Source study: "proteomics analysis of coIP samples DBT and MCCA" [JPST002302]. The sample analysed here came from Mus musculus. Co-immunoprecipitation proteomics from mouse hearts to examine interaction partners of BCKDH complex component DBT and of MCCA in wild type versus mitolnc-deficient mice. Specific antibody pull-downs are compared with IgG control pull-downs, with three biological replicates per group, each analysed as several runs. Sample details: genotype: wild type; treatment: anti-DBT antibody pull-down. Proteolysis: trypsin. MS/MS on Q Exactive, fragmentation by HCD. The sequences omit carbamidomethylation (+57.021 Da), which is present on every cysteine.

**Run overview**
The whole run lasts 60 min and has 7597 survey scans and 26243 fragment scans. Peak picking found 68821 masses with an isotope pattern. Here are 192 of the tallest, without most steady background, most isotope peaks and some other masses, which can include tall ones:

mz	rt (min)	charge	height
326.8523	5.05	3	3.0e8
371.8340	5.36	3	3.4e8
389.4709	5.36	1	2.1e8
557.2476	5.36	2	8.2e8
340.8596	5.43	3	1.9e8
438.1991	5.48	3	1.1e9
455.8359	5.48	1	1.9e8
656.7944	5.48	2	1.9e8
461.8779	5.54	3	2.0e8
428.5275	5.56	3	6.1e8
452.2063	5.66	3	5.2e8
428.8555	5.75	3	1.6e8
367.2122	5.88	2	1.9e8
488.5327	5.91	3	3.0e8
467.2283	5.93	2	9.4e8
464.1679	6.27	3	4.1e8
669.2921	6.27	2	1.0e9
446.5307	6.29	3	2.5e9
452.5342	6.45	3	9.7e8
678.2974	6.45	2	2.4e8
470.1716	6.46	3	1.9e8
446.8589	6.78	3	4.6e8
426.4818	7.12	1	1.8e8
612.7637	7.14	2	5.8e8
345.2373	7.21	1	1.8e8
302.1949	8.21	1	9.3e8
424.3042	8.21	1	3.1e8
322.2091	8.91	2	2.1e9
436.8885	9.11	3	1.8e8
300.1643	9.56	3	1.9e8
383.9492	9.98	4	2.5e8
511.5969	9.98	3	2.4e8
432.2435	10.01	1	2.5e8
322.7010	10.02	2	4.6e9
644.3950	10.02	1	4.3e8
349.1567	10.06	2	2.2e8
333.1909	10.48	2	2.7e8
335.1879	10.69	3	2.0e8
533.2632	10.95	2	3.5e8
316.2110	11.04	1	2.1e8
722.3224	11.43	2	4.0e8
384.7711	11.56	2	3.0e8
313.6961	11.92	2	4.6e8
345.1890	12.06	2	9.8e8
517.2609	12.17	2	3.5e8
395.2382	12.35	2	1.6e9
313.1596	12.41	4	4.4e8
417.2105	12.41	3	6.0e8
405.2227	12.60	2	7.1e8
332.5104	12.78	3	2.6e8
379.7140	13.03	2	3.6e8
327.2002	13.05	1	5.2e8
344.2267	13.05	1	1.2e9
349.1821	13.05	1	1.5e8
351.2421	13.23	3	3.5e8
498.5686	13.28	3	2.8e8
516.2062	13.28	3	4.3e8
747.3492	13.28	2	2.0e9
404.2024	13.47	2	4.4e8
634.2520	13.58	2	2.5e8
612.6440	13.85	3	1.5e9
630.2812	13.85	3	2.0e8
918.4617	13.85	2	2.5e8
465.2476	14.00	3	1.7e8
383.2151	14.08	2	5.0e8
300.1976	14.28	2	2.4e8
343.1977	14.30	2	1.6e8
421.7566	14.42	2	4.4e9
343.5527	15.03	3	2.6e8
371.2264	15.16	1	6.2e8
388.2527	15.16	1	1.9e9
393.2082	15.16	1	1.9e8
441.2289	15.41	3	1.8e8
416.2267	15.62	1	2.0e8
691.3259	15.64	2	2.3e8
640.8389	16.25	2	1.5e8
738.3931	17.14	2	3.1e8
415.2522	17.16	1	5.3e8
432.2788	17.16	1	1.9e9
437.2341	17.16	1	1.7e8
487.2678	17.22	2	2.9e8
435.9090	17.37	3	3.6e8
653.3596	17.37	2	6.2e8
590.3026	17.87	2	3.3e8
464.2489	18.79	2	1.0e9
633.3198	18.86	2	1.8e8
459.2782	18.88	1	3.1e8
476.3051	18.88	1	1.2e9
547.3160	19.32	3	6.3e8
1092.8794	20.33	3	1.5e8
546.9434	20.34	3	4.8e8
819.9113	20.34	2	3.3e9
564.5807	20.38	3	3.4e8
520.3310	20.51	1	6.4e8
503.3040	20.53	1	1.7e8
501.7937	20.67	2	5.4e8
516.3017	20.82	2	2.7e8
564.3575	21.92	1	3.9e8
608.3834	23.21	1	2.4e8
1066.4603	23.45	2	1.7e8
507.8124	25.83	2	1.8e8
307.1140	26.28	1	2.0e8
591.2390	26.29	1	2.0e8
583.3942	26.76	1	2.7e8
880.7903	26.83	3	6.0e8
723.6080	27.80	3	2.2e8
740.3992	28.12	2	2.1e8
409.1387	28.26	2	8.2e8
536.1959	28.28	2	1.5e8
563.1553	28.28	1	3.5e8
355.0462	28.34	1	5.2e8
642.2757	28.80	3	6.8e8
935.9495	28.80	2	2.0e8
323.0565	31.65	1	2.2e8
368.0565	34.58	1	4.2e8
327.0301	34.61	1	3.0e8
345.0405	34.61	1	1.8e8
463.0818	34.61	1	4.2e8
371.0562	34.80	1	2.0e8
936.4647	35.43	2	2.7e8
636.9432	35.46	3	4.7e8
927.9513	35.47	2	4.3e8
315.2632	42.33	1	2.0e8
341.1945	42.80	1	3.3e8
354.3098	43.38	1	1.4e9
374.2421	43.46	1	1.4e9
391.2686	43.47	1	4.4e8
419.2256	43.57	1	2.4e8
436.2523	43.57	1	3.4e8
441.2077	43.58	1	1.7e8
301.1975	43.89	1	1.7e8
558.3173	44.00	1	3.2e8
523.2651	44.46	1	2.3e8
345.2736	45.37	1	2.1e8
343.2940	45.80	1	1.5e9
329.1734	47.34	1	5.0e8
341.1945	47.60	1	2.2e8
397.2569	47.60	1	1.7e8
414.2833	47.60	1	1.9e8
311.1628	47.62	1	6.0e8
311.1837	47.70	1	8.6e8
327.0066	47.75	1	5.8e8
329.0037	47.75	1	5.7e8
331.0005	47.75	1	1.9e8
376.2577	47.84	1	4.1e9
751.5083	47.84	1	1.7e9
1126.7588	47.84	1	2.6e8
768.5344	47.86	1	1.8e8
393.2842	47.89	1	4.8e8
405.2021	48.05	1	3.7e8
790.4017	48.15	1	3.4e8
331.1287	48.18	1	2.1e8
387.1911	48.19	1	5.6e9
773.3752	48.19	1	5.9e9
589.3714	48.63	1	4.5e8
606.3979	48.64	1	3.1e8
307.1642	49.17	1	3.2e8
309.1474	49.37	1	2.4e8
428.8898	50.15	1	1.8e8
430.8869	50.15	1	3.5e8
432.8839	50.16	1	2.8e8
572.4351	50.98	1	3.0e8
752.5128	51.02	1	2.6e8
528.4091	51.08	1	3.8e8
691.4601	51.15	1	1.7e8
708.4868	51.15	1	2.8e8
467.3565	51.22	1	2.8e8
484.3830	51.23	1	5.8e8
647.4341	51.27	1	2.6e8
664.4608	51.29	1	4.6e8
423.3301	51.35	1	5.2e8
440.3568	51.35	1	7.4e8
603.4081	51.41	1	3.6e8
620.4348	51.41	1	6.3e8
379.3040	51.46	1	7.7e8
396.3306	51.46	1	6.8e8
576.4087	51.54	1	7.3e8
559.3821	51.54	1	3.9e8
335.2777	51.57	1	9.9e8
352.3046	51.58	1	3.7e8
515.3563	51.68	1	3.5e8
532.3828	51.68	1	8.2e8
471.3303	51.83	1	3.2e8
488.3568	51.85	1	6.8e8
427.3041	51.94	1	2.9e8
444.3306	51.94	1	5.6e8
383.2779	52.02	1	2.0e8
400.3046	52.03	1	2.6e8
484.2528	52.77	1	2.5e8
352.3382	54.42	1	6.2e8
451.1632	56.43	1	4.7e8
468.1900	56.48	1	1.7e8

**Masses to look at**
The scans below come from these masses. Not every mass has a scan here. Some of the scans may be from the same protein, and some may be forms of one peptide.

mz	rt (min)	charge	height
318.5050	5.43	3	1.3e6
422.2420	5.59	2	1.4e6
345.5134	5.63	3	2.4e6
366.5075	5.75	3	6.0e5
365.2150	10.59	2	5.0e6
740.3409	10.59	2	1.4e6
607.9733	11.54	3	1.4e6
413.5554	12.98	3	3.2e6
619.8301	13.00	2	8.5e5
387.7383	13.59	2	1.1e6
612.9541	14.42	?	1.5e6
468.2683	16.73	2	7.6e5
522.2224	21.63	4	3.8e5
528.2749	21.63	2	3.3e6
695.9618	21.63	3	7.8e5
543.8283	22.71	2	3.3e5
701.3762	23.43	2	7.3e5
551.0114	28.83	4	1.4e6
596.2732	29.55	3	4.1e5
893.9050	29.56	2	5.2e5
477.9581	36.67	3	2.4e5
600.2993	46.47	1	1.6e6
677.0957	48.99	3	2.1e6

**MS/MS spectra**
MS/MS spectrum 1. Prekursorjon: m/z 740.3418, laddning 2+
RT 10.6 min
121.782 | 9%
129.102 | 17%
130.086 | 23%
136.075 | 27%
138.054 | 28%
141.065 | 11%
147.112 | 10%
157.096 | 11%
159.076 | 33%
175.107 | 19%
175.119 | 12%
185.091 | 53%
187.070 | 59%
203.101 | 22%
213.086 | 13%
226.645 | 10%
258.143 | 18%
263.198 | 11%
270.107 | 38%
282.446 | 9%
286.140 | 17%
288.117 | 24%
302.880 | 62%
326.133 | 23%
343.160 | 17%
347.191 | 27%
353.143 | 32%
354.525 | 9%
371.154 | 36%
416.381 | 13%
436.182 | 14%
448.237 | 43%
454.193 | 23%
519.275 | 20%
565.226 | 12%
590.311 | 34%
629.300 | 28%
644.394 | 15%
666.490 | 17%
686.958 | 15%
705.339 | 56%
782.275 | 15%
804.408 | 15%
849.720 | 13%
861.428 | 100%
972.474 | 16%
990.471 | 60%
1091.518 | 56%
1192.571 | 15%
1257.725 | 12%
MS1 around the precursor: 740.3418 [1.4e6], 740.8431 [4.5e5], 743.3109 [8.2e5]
Candidates:
1. GETTTEGVDAATAEK, 0.75
Fragment matches: 147.112 (y1), 347.191 (y3), 448.237 (y4), 519.275 (y5), 590.311 (y6), 705.339 (y7), 804.408 (y8), 861.428 (y9), 990.471 (y10), 1091.518 (y11), 1192.571 (y12), 187.070 (b2), 288.117 (b3), 129.102 (y1-18), 130.086 (y1-17), 258.143 (y2-18), 270.107 (b3-18), 371.154 (b4-18), 159.076 (a2), 157.096 (int. GV), 175.107 (int. TT-28), 185.091 (int. TT-18), 203.101 (int. TT), 286.140 (int. EGV), 343.160 (int. GVDA)

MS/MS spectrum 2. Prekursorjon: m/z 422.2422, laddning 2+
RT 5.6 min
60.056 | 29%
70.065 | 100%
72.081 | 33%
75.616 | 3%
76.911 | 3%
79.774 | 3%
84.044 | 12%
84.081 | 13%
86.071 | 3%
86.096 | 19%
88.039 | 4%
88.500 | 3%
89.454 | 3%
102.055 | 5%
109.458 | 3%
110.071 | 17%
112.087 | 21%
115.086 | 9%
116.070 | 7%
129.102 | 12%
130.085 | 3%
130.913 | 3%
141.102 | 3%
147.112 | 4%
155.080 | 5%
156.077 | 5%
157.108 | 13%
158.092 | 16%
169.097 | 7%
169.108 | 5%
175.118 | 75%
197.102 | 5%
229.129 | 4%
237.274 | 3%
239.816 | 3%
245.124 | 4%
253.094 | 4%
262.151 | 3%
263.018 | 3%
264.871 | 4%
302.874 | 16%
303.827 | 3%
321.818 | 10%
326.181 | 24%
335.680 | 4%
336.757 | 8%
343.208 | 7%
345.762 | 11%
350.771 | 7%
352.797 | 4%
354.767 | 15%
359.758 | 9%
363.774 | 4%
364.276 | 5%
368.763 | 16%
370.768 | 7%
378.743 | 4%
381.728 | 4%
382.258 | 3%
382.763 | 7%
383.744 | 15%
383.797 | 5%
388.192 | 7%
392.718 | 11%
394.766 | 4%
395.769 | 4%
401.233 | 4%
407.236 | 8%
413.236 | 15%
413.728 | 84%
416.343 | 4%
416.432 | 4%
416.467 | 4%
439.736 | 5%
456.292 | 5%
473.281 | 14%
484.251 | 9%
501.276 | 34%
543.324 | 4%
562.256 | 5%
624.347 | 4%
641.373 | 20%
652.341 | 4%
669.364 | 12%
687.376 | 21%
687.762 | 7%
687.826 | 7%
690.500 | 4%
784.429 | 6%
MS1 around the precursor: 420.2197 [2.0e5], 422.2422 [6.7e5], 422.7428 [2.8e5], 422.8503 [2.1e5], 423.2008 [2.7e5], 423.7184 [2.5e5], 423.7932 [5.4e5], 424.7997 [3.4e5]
Candidates:
1. RGSSLPAR, 0.99
From: Basement membrane-specific heparan sulfate proteoglycan core protein (Hspg2, Q05793)
Fragment matches: 175.118 (y1), 343.208 (y3), 456.292 (y4), 543.324 (y5), 687.376 (y7), 388.192 (b4), 501.276 (b5), 669.364 (b7), 157.108 (y1-18), 158.092 (y1-17), 229.129 (y2-17), 326.181 (y3-17), 335.680 (y7-17(2+)), 197.102 (b2-17), 484.251 (b5-17), 652.341 (b7-17), 473.281 (a5), 641.373 (a7), 413.236 (prec-18(2+)), 413.728 (prec-17(2+)), 141.102 (int. PA-28), 169.097 (int. PA), 70.065 (imm P), 86.096 (imm L/I), 112.087 (imm R-17)

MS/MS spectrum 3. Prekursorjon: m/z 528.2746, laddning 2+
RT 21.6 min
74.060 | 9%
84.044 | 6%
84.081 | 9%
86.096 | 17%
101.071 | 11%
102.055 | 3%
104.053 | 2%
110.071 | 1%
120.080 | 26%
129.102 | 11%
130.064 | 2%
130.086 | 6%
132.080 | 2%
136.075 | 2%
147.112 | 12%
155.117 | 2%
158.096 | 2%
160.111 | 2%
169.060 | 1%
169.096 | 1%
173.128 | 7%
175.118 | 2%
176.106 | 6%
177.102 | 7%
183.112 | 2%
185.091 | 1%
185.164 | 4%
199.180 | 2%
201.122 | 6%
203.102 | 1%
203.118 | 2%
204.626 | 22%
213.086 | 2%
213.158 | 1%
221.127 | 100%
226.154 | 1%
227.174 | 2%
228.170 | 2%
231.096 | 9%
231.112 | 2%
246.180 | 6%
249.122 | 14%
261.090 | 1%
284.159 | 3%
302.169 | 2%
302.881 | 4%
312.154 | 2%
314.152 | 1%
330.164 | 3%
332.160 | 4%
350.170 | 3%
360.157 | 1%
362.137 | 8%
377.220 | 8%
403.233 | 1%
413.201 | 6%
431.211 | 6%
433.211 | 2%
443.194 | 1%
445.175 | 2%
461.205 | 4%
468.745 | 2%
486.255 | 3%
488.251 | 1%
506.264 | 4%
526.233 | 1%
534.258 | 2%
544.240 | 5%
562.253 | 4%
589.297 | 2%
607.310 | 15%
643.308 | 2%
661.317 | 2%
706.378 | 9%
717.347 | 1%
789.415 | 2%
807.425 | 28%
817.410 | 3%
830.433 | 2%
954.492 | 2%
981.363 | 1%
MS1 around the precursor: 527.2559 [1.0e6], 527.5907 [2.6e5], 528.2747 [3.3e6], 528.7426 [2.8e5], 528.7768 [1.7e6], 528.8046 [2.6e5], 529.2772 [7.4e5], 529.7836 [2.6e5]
Candidates:
1. TFTKW(diox)VNK, 0.70
From: Plectin (Plec, Q9QXS1) (or a close relative), if the peptide is right
Fragment matches: 147.112 (y1), 706.378 (y5), 807.425 (y6), 954.492 (y7), 249.122 (b2), 350.170 (b3), 129.102 (y1-18), 130.086 (y1-17), 789.415 (y6-18), 468.745 (y7-18(2+)), 231.112 (b2-18), 332.160 (b3-18), 74.060 (a1), 221.127 (a2), 84.081 (imm K-17), 120.080 (imm F)

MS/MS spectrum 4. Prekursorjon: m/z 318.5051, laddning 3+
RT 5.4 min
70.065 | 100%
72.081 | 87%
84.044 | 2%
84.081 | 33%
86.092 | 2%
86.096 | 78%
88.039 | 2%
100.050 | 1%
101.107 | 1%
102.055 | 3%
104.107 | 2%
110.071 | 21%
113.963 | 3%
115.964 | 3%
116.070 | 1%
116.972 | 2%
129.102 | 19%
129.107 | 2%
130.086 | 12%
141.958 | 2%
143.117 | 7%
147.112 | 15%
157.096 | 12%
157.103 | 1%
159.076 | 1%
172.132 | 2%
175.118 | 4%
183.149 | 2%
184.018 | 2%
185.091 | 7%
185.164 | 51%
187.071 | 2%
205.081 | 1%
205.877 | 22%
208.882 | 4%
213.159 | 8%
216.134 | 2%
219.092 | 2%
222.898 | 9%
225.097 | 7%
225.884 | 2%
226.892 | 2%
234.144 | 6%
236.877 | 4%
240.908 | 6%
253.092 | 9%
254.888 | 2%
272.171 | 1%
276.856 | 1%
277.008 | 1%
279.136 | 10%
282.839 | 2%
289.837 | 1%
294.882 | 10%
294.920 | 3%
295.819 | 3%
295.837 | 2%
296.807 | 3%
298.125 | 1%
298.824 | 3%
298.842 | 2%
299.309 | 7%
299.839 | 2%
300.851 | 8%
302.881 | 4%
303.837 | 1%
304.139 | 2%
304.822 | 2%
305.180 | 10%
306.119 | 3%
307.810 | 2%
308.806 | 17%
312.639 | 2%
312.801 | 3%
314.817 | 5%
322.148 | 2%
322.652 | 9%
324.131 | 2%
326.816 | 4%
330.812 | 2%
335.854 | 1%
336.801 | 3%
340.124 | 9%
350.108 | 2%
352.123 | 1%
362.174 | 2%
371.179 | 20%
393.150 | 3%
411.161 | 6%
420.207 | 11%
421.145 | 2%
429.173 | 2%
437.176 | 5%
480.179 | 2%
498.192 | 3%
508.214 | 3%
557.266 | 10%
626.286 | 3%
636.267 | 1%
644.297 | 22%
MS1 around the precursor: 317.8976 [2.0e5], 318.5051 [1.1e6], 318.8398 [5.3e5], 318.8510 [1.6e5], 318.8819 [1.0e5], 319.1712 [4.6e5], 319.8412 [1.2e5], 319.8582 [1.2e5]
Candidates:
1. VLPSHDASK, 0.99
From: Filamin-C (Flnc, Q8VHX6)
Fragment matches: 147.112 (y1), 234.144 (y2), 305.180 (y3), 420.207 (y4), 557.266 (y5), 279.136 (y5(2+)), 644.297 (y6), 322.652 (y6(2+)), 371.179 (y7(2+)), 213.159 (b2), 129.102 (y1-18), 130.086 (y1-17), 216.134 (y2-18), 626.286 (y6-18), 362.174 (y7-18(2+)), 185.164 (a2), 157.096 (int. PS-28), 159.076 (int. AS), 185.091 (int. PS), 187.071 (int. DA), 225.097 (int. SH), 253.092 (int. HD), 304.139 (int. PSH-18), 322.148 (int. PSH), 324.131 (int. HDA), 340.124 (int. SHD), 411.161 (int. SHDA), 437.176 (int. PSHD), 508.214 (int. PSHDA), 70.065 (imm P), 72.081 (imm V), 84.081 (imm K-17), 86.096 (imm L/I), 88.039 (imm D), 101.107 (imm K), 110.071 (imm H)

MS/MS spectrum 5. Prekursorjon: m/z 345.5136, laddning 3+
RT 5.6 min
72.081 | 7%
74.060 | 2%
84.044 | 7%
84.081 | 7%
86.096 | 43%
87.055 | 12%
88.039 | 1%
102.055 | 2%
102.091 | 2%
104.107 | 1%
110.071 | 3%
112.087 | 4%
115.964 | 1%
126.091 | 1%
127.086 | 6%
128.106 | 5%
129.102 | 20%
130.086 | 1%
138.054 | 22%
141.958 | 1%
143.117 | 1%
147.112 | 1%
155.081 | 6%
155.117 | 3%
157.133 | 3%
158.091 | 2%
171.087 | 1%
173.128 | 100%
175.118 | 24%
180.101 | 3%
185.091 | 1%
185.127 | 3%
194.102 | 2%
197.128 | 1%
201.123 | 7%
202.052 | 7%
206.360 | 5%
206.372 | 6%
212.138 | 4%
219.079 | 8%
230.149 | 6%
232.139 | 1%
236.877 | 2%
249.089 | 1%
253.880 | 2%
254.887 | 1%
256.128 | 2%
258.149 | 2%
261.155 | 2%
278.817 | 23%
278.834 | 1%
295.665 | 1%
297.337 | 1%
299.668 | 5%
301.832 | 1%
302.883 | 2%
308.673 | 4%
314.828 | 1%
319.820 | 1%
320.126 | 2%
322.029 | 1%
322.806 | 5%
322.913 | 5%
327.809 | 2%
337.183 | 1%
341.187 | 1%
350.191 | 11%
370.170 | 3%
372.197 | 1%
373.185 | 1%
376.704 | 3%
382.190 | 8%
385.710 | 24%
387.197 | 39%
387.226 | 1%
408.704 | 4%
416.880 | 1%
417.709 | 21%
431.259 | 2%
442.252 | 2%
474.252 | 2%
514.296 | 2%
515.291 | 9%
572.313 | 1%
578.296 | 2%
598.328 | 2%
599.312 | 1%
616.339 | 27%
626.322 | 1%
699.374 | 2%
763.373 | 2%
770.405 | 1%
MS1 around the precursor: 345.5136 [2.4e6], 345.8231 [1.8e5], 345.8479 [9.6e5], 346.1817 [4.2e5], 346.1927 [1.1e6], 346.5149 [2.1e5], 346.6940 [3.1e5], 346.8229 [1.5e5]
Candidates:
1. SLAM(ox)TKPDR, 0.99
From: Cytoplasmic dynein 1 heavy chain 1 (Dync1h1, Q9JHU4)
Fragment matches: 175.118 (y1), 387.197 (y3), 194.102 (y3(2+)), 515.291 (y4), 258.149 (y4(2+)), 616.339 (y5), 308.673 (y5(2+)), 763.373 (y6), 382.190 (y6(2+)), 417.709 (y7(2+)), 474.252 (y8(2+)), 201.123 (b2), 158.091 (y1-17), 370.170 (y3-17), 598.328 (y5-18), 599.312 (y5-17), 299.668 (y5-18(2+)), 699.374 (y6-64), 350.191 (y6-64(2+)), 373.185 (y6-18(2+)), 385.710 (y7-64(2+)), 408.704 (y7-18(2+)), 442.252 (y8-64(2+)), 173.128 (a2), 157.133 (int. LA-28), 185.127 (int. LA), 212.138 (int. TK-18), 219.079 (int. AM(ox)), 230.149 (int. TK), 249.089 (int. M(ox)T), 320.126 (int. AM(ox)T), 74.060 (imm T), 84.081 (imm K-17), 86.096 (imm L/I), 88.039 (imm D), 112.087 (imm R-17)

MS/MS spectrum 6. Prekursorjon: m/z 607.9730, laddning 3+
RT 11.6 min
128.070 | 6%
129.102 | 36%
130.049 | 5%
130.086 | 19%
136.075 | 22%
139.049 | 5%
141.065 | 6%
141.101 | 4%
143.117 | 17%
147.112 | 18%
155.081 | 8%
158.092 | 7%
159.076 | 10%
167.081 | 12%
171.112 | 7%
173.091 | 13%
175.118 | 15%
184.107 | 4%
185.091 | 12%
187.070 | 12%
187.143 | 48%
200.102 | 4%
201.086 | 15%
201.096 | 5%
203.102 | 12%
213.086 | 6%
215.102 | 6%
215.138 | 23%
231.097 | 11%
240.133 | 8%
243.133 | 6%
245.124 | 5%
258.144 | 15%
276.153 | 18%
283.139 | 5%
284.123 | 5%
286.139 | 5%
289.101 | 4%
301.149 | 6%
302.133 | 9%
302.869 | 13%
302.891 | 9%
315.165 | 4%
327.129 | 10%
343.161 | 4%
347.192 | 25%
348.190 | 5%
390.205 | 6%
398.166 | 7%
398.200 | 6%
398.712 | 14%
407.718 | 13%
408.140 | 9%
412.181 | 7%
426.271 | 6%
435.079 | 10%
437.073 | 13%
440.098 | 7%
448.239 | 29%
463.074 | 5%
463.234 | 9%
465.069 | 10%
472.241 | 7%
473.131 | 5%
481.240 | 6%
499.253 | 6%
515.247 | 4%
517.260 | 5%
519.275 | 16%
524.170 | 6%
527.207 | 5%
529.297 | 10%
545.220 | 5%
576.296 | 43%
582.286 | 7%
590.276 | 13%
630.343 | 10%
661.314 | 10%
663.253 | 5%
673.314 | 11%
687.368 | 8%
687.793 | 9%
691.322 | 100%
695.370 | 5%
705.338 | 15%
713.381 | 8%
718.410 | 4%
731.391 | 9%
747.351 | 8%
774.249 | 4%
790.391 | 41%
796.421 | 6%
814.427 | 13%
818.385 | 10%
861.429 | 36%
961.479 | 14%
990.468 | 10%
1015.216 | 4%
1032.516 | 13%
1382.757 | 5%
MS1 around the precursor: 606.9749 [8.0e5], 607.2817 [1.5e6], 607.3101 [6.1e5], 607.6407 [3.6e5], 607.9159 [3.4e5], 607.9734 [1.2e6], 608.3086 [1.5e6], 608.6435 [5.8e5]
Candidates:
1. TLKGETTTEAVDGATAEK, 0.75
Fragment matches: 147.112 (y1), 276.153 (y2), 347.192 (y3), 448.239 (y4), 519.275 (y5), 576.296 (y6), 691.322 (y7), 790.391 (y8), 861.429 (y9), 990.468 (y10), 215.138 (b2), 529.297 (b5), 630.343 (b6), 731.391 (b7), 961.479 (b9), 481.240 (b9(2+)), 1032.516 (b10), 129.102 (y1-18), 130.086 (y1-17), 258.144 (y2-18), 673.314 (y7-18), 713.381 (b7-18), 814.427 (b8-18), 407.718 (b8-18(2+)), 472.241 (b9-18(2+)), 187.143 (a2), 143.117 (int. AV-28), 155.081 (int. AT-18), 159.076 (int. GE-28), 171.112 (int. AV), 173.091 (int. AT), 185.091 (int. TT-18), 187.070 (int. GE), 201.086 (int. EA), 203.102 (int. TT), 213.086 (int. ET-18), 215.102 (int. VD), 231.097 (int. ET), 284.123 (int. TEA-18), 286.139 (int. AVD), 301.149 (int. GATA), 302.133 (int. TEA), 315.165 (int. KGE), 343.161 (int. AVDG)

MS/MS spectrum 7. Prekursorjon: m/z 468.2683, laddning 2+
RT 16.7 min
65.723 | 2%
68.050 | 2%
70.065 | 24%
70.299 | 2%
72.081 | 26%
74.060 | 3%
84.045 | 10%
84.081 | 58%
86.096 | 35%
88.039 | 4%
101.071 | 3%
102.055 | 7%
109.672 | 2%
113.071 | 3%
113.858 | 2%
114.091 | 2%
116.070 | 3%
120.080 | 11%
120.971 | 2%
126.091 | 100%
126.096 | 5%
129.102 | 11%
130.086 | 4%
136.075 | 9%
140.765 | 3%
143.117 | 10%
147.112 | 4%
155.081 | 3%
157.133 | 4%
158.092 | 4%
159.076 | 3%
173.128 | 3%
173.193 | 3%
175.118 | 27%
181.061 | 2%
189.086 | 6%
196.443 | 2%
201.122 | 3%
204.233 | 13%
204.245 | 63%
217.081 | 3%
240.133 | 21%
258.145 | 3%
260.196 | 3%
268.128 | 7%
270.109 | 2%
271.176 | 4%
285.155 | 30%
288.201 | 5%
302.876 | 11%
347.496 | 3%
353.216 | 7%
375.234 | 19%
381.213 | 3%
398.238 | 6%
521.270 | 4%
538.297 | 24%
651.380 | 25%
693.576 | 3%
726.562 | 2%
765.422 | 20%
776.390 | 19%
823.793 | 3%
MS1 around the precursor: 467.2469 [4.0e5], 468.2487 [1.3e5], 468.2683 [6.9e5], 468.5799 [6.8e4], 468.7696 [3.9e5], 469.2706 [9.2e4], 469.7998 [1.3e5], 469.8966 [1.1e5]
Candidates:
1. K(ac)NIYSIR, 0.50
2. (ac)-KNIYSIR, 0.35
Too few site-determining ions to place the modification firmly.
From: Immunoglobulin G-binding protein A (spa, P38507, Staphylococcus aureus), a common contaminant
Fragment matches for the leading candidate: 175.118 (y1), 288.201 (y2), 375.234 (y3), 538.297 (y4), 651.380 (y5), 765.422 (y6), 285.155 (b2), 398.238 (b3), 381.213 (b6(2+)), 158.092 (y1-17), 271.176 (y2-17), 521.270 (y4-17), 268.128 (b2-17), 143.117 (a1), 86.096 (imm L/I), 126.091 (imm K(ac)-17), 136.075 (imm Y)

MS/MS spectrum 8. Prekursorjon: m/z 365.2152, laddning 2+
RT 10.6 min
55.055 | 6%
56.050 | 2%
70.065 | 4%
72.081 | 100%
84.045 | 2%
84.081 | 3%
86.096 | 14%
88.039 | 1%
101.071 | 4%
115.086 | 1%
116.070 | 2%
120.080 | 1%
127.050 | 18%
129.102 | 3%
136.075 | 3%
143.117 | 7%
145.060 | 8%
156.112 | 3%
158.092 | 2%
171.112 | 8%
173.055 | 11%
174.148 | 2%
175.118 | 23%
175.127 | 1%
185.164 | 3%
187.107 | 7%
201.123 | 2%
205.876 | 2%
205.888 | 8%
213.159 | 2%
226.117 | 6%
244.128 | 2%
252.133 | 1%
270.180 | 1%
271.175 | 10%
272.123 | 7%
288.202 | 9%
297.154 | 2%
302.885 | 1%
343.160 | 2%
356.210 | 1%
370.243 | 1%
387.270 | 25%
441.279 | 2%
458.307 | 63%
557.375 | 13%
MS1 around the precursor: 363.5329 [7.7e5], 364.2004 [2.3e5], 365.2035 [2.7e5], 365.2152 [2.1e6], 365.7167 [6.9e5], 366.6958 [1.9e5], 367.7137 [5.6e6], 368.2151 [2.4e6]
Candidates:
1. GDVAVIR, 0.99
From: Trifunctional enzyme subunit alpha, mitochondrial (Hadha, Q8BMS1)
Fragment matches: 175.118 (y1), 288.202 (y2), 387.270 (y3), 458.307 (y4), 557.375 (y5), 173.055 (b2), 272.123 (b3), 343.160 (b4), 158.092 (y1-17), 271.175 (y2-17), 370.243 (y3-17), 441.279 (y4-17), 145.060 (a2), 244.128 (a3), 356.210 (prec-18(2+)), 143.117 (int. VA-28), 171.112 (int. VA), 185.164 (int. VI-28), 213.159 (int. VI), 270.180 (int. VAV), 72.081 (imm V), 86.096 (imm L/I), 88.039 (imm D)

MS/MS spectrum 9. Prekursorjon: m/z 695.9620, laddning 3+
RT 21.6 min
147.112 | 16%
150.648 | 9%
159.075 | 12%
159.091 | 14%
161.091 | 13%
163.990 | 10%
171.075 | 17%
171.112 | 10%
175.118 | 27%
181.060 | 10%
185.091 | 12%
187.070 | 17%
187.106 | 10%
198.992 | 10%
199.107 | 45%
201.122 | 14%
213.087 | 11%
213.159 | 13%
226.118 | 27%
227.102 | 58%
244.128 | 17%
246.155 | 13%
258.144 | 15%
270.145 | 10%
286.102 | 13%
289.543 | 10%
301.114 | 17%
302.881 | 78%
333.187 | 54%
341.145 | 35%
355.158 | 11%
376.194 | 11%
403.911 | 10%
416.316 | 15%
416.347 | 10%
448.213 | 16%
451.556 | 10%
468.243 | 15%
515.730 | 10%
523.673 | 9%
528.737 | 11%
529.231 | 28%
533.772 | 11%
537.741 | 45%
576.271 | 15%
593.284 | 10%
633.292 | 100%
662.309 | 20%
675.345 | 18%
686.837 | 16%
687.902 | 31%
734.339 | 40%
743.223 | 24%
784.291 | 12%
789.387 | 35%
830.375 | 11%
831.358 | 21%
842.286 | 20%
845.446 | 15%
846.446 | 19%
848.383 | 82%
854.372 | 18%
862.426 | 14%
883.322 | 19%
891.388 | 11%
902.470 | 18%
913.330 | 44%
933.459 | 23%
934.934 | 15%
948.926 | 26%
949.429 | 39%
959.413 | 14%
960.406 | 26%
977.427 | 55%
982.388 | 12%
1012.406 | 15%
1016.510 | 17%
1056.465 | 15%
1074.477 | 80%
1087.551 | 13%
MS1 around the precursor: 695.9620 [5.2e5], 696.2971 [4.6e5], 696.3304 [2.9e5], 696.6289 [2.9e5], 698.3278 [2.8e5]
Candidates:
1. VSGISMDVAVPENTGQDSAR with an iron(III) ion in place of three protons (+52.911 Da) (unlocalised), 0.90
From: a variant or close relative of Basement membrane-specific heparan sulfate proteoglycan core protein (Hspg2, Q05793)
Fragment matches: 175.118 (y1), 246.155 (y2), 333.187 (y3), 448.213 (y4), 576.271 (y5), 633.292 (y6), 734.339 (y7), 848.383 (y8), 977.427 (y9), 1074.477 (y10), 537.741 (y10(2+)), 187.106 (b2), 244.128 (b3), 743.223 (b7), 842.286 (b8), 913.330 (b9), 830.375 (y8-18), 831.358 (y8-17), 959.413 (y9-18), 960.406 (y9-17), 1056.465 (y10-18), 528.737 (y10-18(2+)), 529.231 (y10-17(2+)), 226.118 (b3-18), 159.075 (int. TG), 171.112 (int. GI), 199.107 (int. PE-28), 201.122 (int. IS), 227.102 (int. PE), 258.144 (int. SGI), 301.114 (int. GQD), 341.145 (int. PEN)

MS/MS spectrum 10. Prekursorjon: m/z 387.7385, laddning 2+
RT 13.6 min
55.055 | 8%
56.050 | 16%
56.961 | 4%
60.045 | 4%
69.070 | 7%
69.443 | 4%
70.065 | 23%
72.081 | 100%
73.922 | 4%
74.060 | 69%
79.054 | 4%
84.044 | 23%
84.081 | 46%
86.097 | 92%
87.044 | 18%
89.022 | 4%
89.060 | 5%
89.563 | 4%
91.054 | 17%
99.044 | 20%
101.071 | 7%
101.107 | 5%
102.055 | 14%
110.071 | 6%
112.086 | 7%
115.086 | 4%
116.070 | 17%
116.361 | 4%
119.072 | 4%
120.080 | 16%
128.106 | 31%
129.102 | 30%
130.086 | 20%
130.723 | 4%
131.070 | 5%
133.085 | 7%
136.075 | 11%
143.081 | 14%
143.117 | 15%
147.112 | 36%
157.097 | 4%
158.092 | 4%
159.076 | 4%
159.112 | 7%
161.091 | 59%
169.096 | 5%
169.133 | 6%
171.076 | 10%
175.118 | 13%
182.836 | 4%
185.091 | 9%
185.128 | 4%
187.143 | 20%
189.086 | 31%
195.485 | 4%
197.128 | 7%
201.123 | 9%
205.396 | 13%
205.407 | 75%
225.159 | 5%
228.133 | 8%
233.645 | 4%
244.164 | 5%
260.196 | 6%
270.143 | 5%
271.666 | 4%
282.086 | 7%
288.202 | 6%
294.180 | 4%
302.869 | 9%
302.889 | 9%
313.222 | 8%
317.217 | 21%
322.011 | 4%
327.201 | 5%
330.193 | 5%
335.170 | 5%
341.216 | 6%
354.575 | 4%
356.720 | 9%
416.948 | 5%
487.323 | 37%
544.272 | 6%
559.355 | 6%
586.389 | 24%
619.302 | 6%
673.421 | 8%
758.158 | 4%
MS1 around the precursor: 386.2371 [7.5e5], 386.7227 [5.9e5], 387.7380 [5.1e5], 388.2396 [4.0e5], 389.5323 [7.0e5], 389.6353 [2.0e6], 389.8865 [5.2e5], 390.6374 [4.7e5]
Candidates:
1. TSVGIGLK, 0.99
From: Agrin (Agrn, A2ASQ1)
Fragment matches: 147.112 (y1), 260.196 (y2), 317.217 (y3), 487.323 (y5), 244.164 (y5(2+)), 586.389 (y6), 673.421 (y7), 189.086 (b2), 129.102 (y1-18), 130.086 (y1-17), 171.076 (b2-18), 270.143 (b3-18), 74.060 (a1), 161.091 (a2), 157.097 (int. VG), 228.133 (int. GIG), 327.201 (int. VGIG), 341.216 (int. GIGL), 60.045 (imm S), 72.081 (imm V), 84.081 (imm K-17), 86.097 (imm L/I), 101.107 (imm K)

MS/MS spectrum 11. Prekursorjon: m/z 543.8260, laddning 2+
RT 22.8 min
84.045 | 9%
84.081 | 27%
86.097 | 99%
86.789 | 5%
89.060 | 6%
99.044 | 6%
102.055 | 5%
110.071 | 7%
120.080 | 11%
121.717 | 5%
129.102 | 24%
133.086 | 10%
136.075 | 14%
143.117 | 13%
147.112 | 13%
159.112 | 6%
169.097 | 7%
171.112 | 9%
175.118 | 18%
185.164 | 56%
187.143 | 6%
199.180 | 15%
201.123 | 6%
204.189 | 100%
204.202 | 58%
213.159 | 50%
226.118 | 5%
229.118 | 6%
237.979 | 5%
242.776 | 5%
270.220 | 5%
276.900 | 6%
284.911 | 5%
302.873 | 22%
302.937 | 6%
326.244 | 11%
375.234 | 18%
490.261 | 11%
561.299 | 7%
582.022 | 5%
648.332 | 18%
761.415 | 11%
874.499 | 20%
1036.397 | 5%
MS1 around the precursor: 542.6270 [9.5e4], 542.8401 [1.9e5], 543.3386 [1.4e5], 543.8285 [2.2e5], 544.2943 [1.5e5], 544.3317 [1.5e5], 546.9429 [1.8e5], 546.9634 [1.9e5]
Candidates:
1. IVLLSAN(deam)SIR, 0.99
From: E3 ubiquitin-protein ligase UBR5 (Ubr5, Q80TP3)
Fragment matches: 175.118 (y1), 375.234 (y3), 490.261 (y4), 561.299 (y5), 648.332 (y6), 761.415 (y7), 874.499 (y8), 213.159 (b2), 326.244 (b3), 185.164 (a2), 201.123 (int. LS), 86.097 (imm L/I)

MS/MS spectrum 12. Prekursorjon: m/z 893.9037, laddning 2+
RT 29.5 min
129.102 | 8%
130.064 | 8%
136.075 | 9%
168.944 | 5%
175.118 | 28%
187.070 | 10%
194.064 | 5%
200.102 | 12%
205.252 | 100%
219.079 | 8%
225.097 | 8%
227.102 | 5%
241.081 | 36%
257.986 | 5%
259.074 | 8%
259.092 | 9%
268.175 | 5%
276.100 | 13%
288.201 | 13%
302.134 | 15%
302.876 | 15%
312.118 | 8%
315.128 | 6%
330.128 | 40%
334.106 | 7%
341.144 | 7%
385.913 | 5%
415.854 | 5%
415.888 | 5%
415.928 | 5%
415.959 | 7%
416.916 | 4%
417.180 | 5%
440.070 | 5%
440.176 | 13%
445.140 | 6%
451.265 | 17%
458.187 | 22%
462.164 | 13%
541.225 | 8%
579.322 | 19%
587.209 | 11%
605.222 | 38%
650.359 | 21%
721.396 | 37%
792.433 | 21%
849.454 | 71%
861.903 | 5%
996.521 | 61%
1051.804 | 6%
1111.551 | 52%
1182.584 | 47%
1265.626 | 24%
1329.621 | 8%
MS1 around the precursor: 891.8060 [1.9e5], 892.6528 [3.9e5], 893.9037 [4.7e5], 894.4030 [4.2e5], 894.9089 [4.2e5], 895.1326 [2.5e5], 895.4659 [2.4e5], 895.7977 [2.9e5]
Candidates:
1. (ac)-TDAQM(ox)ADFGAAAQYLR, 0.99
From: Myosin-6 (Myh6, Q02566)
Fragment matches: 175.118 (y1), 288.201 (y2), 451.265 (y3), 579.322 (y4), 650.359 (y5), 721.396 (y6), 792.433 (y7), 849.454 (y8), 996.521 (y9), 1111.551 (y10), 1182.584 (y11), 1329.621 (y12), 259.092 (b2), 330.128 (b3), 458.187 (b4), 605.222 (b5), 1265.626 (y12-64), 241.081 (b2-18), 312.118 (b3-18), 440.176 (b4-18), 541.225 (b5-64), 587.209 (b5-18), 302.134 (a3), 861.903 (prec-64(2+)), 187.070 (int. DA), 200.102 (int. AQ), 219.079 (int. M(ox)A), 276.100 (int. QM(ox)), 315.128 (int. DAQ), 334.106 (int. M(ox)AD), 462.164 (int. DAQM(ox)), 136.075 (imm Y)

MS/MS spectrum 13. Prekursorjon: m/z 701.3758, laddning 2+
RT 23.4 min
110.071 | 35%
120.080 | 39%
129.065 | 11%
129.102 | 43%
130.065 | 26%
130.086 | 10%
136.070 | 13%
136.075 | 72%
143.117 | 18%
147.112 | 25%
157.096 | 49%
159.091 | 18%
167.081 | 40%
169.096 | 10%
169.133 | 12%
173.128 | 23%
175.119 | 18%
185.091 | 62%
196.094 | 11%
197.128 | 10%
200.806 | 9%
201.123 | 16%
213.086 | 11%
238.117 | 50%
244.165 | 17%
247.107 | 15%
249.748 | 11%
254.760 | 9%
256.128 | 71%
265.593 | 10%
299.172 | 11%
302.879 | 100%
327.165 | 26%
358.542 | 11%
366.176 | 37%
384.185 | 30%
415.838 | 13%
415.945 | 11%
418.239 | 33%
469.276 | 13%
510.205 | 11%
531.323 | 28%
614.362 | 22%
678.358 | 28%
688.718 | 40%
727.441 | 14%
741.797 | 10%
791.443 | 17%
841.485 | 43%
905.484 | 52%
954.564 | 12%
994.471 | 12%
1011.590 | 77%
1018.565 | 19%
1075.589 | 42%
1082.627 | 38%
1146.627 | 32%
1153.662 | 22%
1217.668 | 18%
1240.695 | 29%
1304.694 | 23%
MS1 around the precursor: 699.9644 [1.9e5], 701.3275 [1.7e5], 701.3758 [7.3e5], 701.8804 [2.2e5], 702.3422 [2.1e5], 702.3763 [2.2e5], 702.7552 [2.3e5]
Candidates:
1. PSAAGINLM(ox)IGSVR, 0.99
From: ATP-dependent RNA helicase A (Dhx9, O70133)
Fragment matches: 175.119 (y1), 418.239 (y4), 531.323 (y5), 678.358 (y6), 791.443 (y7), 905.484 (y8), 1018.565 (y9), 1075.589 (y10), 1146.627 (y11), 1217.668 (y12), 1304.694 (y13), 185.091 (b2), 256.128 (b3), 327.165 (b4), 384.185 (b5), 614.362 (y6-64), 727.441 (y7-64), 841.485 (y8-64), 954.564 (y9-64), 1011.590 (y10-64), 1082.627 (y11-64), 1153.662 (y12-64), 1240.695 (y13-64), 167.081 (b2-18), 238.117 (b3-18), 366.176 (b5-18), 157.096 (a2), 299.172 (a4), 129.065 (int. AG)

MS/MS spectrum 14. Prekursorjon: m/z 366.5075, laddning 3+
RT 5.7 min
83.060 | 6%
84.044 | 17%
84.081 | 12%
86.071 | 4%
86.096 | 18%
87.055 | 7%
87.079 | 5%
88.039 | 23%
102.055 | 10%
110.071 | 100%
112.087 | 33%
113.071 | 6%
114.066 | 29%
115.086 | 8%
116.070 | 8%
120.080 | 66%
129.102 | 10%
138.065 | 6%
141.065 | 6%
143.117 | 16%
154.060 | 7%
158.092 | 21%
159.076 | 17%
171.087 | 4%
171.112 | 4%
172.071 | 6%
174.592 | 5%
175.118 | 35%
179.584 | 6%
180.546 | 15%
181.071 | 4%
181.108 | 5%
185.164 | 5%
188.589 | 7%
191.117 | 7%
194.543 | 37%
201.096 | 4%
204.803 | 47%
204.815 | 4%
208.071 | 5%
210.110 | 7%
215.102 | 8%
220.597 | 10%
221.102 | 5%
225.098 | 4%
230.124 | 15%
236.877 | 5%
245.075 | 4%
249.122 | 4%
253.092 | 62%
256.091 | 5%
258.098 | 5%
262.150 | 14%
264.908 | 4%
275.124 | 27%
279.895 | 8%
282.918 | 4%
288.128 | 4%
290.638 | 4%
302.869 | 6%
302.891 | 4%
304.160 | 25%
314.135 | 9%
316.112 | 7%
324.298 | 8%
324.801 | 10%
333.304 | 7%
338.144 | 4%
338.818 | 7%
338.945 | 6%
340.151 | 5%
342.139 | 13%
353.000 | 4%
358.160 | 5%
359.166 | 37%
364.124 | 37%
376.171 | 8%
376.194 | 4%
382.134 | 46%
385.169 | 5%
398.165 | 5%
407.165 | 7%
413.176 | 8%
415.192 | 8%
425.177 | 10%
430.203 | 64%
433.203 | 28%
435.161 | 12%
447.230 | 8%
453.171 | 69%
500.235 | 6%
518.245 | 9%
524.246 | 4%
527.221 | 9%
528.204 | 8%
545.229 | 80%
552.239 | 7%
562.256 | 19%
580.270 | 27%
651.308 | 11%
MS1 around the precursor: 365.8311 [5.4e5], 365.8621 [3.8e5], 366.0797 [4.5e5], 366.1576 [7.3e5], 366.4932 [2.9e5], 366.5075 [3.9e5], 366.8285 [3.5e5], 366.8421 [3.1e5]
Candidates:
1. HHTAAFEER, 0.99
From: Plectin (Plec, Q9QXS1)
Fragment matches: 175.118 (y1), 304.160 (y2), 433.203 (y3), 580.270 (y4), 290.638 (y4(2+)), 651.308 (y5), 275.124 (b2), 138.065 (b2(2+)), 376.171 (b3), 188.589 (b3(2+)), 518.245 (b5), 158.092 (y1-17), 415.192 (y3-18), 562.256 (y4-18), 358.160 (b3-18), 179.584 (b3-18(2+)), 215.102 (b4-18(2+)), 500.235 (b5-18), 84.044 (imm E-18), 102.055 (imm E), 110.071 (imm H), 112.087 (imm R-17), 120.080 (imm F)

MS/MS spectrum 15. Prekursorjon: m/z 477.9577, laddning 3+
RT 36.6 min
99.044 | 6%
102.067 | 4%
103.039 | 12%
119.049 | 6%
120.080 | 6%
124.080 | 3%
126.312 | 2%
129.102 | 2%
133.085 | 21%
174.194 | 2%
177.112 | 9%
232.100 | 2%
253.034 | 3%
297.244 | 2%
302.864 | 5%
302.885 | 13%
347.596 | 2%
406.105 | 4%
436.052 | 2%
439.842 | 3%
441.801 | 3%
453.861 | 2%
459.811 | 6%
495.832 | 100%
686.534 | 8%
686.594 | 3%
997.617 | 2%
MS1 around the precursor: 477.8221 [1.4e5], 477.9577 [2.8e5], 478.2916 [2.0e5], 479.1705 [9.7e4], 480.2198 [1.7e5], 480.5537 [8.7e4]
Candidates: unknown

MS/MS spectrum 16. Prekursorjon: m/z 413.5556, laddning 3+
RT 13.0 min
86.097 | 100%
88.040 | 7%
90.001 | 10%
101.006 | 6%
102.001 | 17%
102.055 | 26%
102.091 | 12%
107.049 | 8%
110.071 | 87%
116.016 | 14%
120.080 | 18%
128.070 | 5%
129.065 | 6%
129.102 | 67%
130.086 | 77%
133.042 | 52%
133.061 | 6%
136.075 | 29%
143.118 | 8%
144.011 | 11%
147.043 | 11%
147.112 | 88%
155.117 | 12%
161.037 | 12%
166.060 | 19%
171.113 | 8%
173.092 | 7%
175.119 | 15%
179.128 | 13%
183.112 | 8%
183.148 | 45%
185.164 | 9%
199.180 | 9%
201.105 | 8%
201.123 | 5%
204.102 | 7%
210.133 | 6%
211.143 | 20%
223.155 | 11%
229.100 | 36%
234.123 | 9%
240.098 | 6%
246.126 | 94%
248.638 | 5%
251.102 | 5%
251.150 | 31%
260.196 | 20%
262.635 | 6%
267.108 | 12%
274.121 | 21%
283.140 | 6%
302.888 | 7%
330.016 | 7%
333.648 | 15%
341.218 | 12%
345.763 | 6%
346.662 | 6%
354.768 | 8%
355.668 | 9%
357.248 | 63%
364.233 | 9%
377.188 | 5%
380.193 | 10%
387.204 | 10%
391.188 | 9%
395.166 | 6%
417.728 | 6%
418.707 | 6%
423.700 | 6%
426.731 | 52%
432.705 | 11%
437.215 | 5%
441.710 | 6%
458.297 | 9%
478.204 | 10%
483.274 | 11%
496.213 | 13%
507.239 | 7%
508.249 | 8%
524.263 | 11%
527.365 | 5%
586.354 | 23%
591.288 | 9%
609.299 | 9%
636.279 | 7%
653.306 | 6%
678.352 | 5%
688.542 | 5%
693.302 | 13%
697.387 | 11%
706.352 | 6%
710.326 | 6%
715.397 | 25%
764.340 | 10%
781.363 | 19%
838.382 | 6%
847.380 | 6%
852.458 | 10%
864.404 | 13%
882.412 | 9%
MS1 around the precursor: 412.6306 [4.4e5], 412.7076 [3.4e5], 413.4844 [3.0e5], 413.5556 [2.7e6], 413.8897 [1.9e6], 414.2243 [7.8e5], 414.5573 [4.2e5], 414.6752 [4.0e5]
Candidates:
1. CLIHEGATPIK, 0.99
From: a variant or close relative of Basement membrane-specific heparan sulfate proteoglycan core protein (Hspg2, Q05793)
Fragment matches: 147.112 (y1), 260.196 (y2), 357.248 (y3), 179.128 (y3(2+)), 458.297 (y4), 586.354 (y6), 715.397 (y7), 852.458 (y8), 426.731 (y8(2+)), 483.274 (y9(2+)), 274.121 (b2), 387.204 (b3), 524.263 (b4), 262.635 (b4(2+)), 653.306 (b5), 710.326 (b6), 355.668 (b6(2+)), 781.363 (b7), 391.188 (b7(2+)), 882.412 (b8), 441.710 (b8(2+)), 129.102 (y1-18), 130.086 (y1-17), 697.387 (y7-18), 417.728 (y8-18(2+)), 346.662 (b6-18(2+)), 864.404 (b8-18), 432.705 (b8-18(2+)), 133.042 (a1), 246.126 (a2), 129.065 (int. GA), 173.092 (int. AT), 183.148 (int. PI-28), 211.143 (int. PI), 223.155 (int. IH-28), 251.150 (int. IH), 267.108 (int. HE), 364.233 (int. LIH), 380.193 (int. IHE), 395.166 (int. HEGA), 437.215 (int. IHEG), 86.097 (imm L/I), 102.055 (imm E), 110.071 (imm H)

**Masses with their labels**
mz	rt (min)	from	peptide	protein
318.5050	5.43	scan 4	VLPSHDASK	Flnc
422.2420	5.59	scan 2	RGSSLPAR	Hspg2
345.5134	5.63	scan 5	SLAM(ox)TKPDR	Dync1h1
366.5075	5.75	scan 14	HHTAAFEER	Plec
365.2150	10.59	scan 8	GDVAVIR	Hadha
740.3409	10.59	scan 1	GETTTEGVDAATAEK (uncertain)	-
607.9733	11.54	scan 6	TLKGETTTEAVDGATAEK (uncertain)	-
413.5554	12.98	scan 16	CLIHEGATPIK	a variant or close relative of Hspg2
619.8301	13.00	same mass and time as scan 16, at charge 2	CLIHEGATPIK	a variant or close relative of Hspg2
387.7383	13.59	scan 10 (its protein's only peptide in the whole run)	TSVGIGLK	Agrn (rests on one peptide)
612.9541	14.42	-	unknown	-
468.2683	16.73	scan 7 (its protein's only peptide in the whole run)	K(ac)NIYSIR (site uncertain)	spa of Staphylococcus aureus, a contaminant (rests on one peptide)
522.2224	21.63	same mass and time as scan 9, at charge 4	VSGISMDVAVPENTGQDSAR plus an iron(III) ion in place of three protons (+52.911 Da), site not determined	a variant or close relative of Hspg2
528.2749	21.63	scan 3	TFTKW(diox)VNK (uncertain)	Plec (or a close relative), if the peptide is right
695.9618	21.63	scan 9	VSGISMDVAVPENTGQDSAR + an iron(III) ion in place of three protons (+52.911 Da) (site open)	a variant or close relative of Hspg2
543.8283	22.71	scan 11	IVLLSAN(deam)SIR	Ubr5
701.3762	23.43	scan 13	PSAAGINLM(ox)IGSVR	Dhx9
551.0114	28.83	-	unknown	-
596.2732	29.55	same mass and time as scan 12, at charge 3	(ac)-TDAQM(ox)ADFGAAAQYLR	Myh6
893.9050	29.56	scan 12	(ac)-TDAQM(ox)ADFGAAAQYLR	Myh6
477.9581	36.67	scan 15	unknown	-
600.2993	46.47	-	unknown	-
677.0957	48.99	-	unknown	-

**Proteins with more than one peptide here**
- Scans 2, 9 and 16: 3 peptides of Basement membrane-specific heparan sulfate proteoglycan core protein (Hspg2, Q05793) or of its close relatives.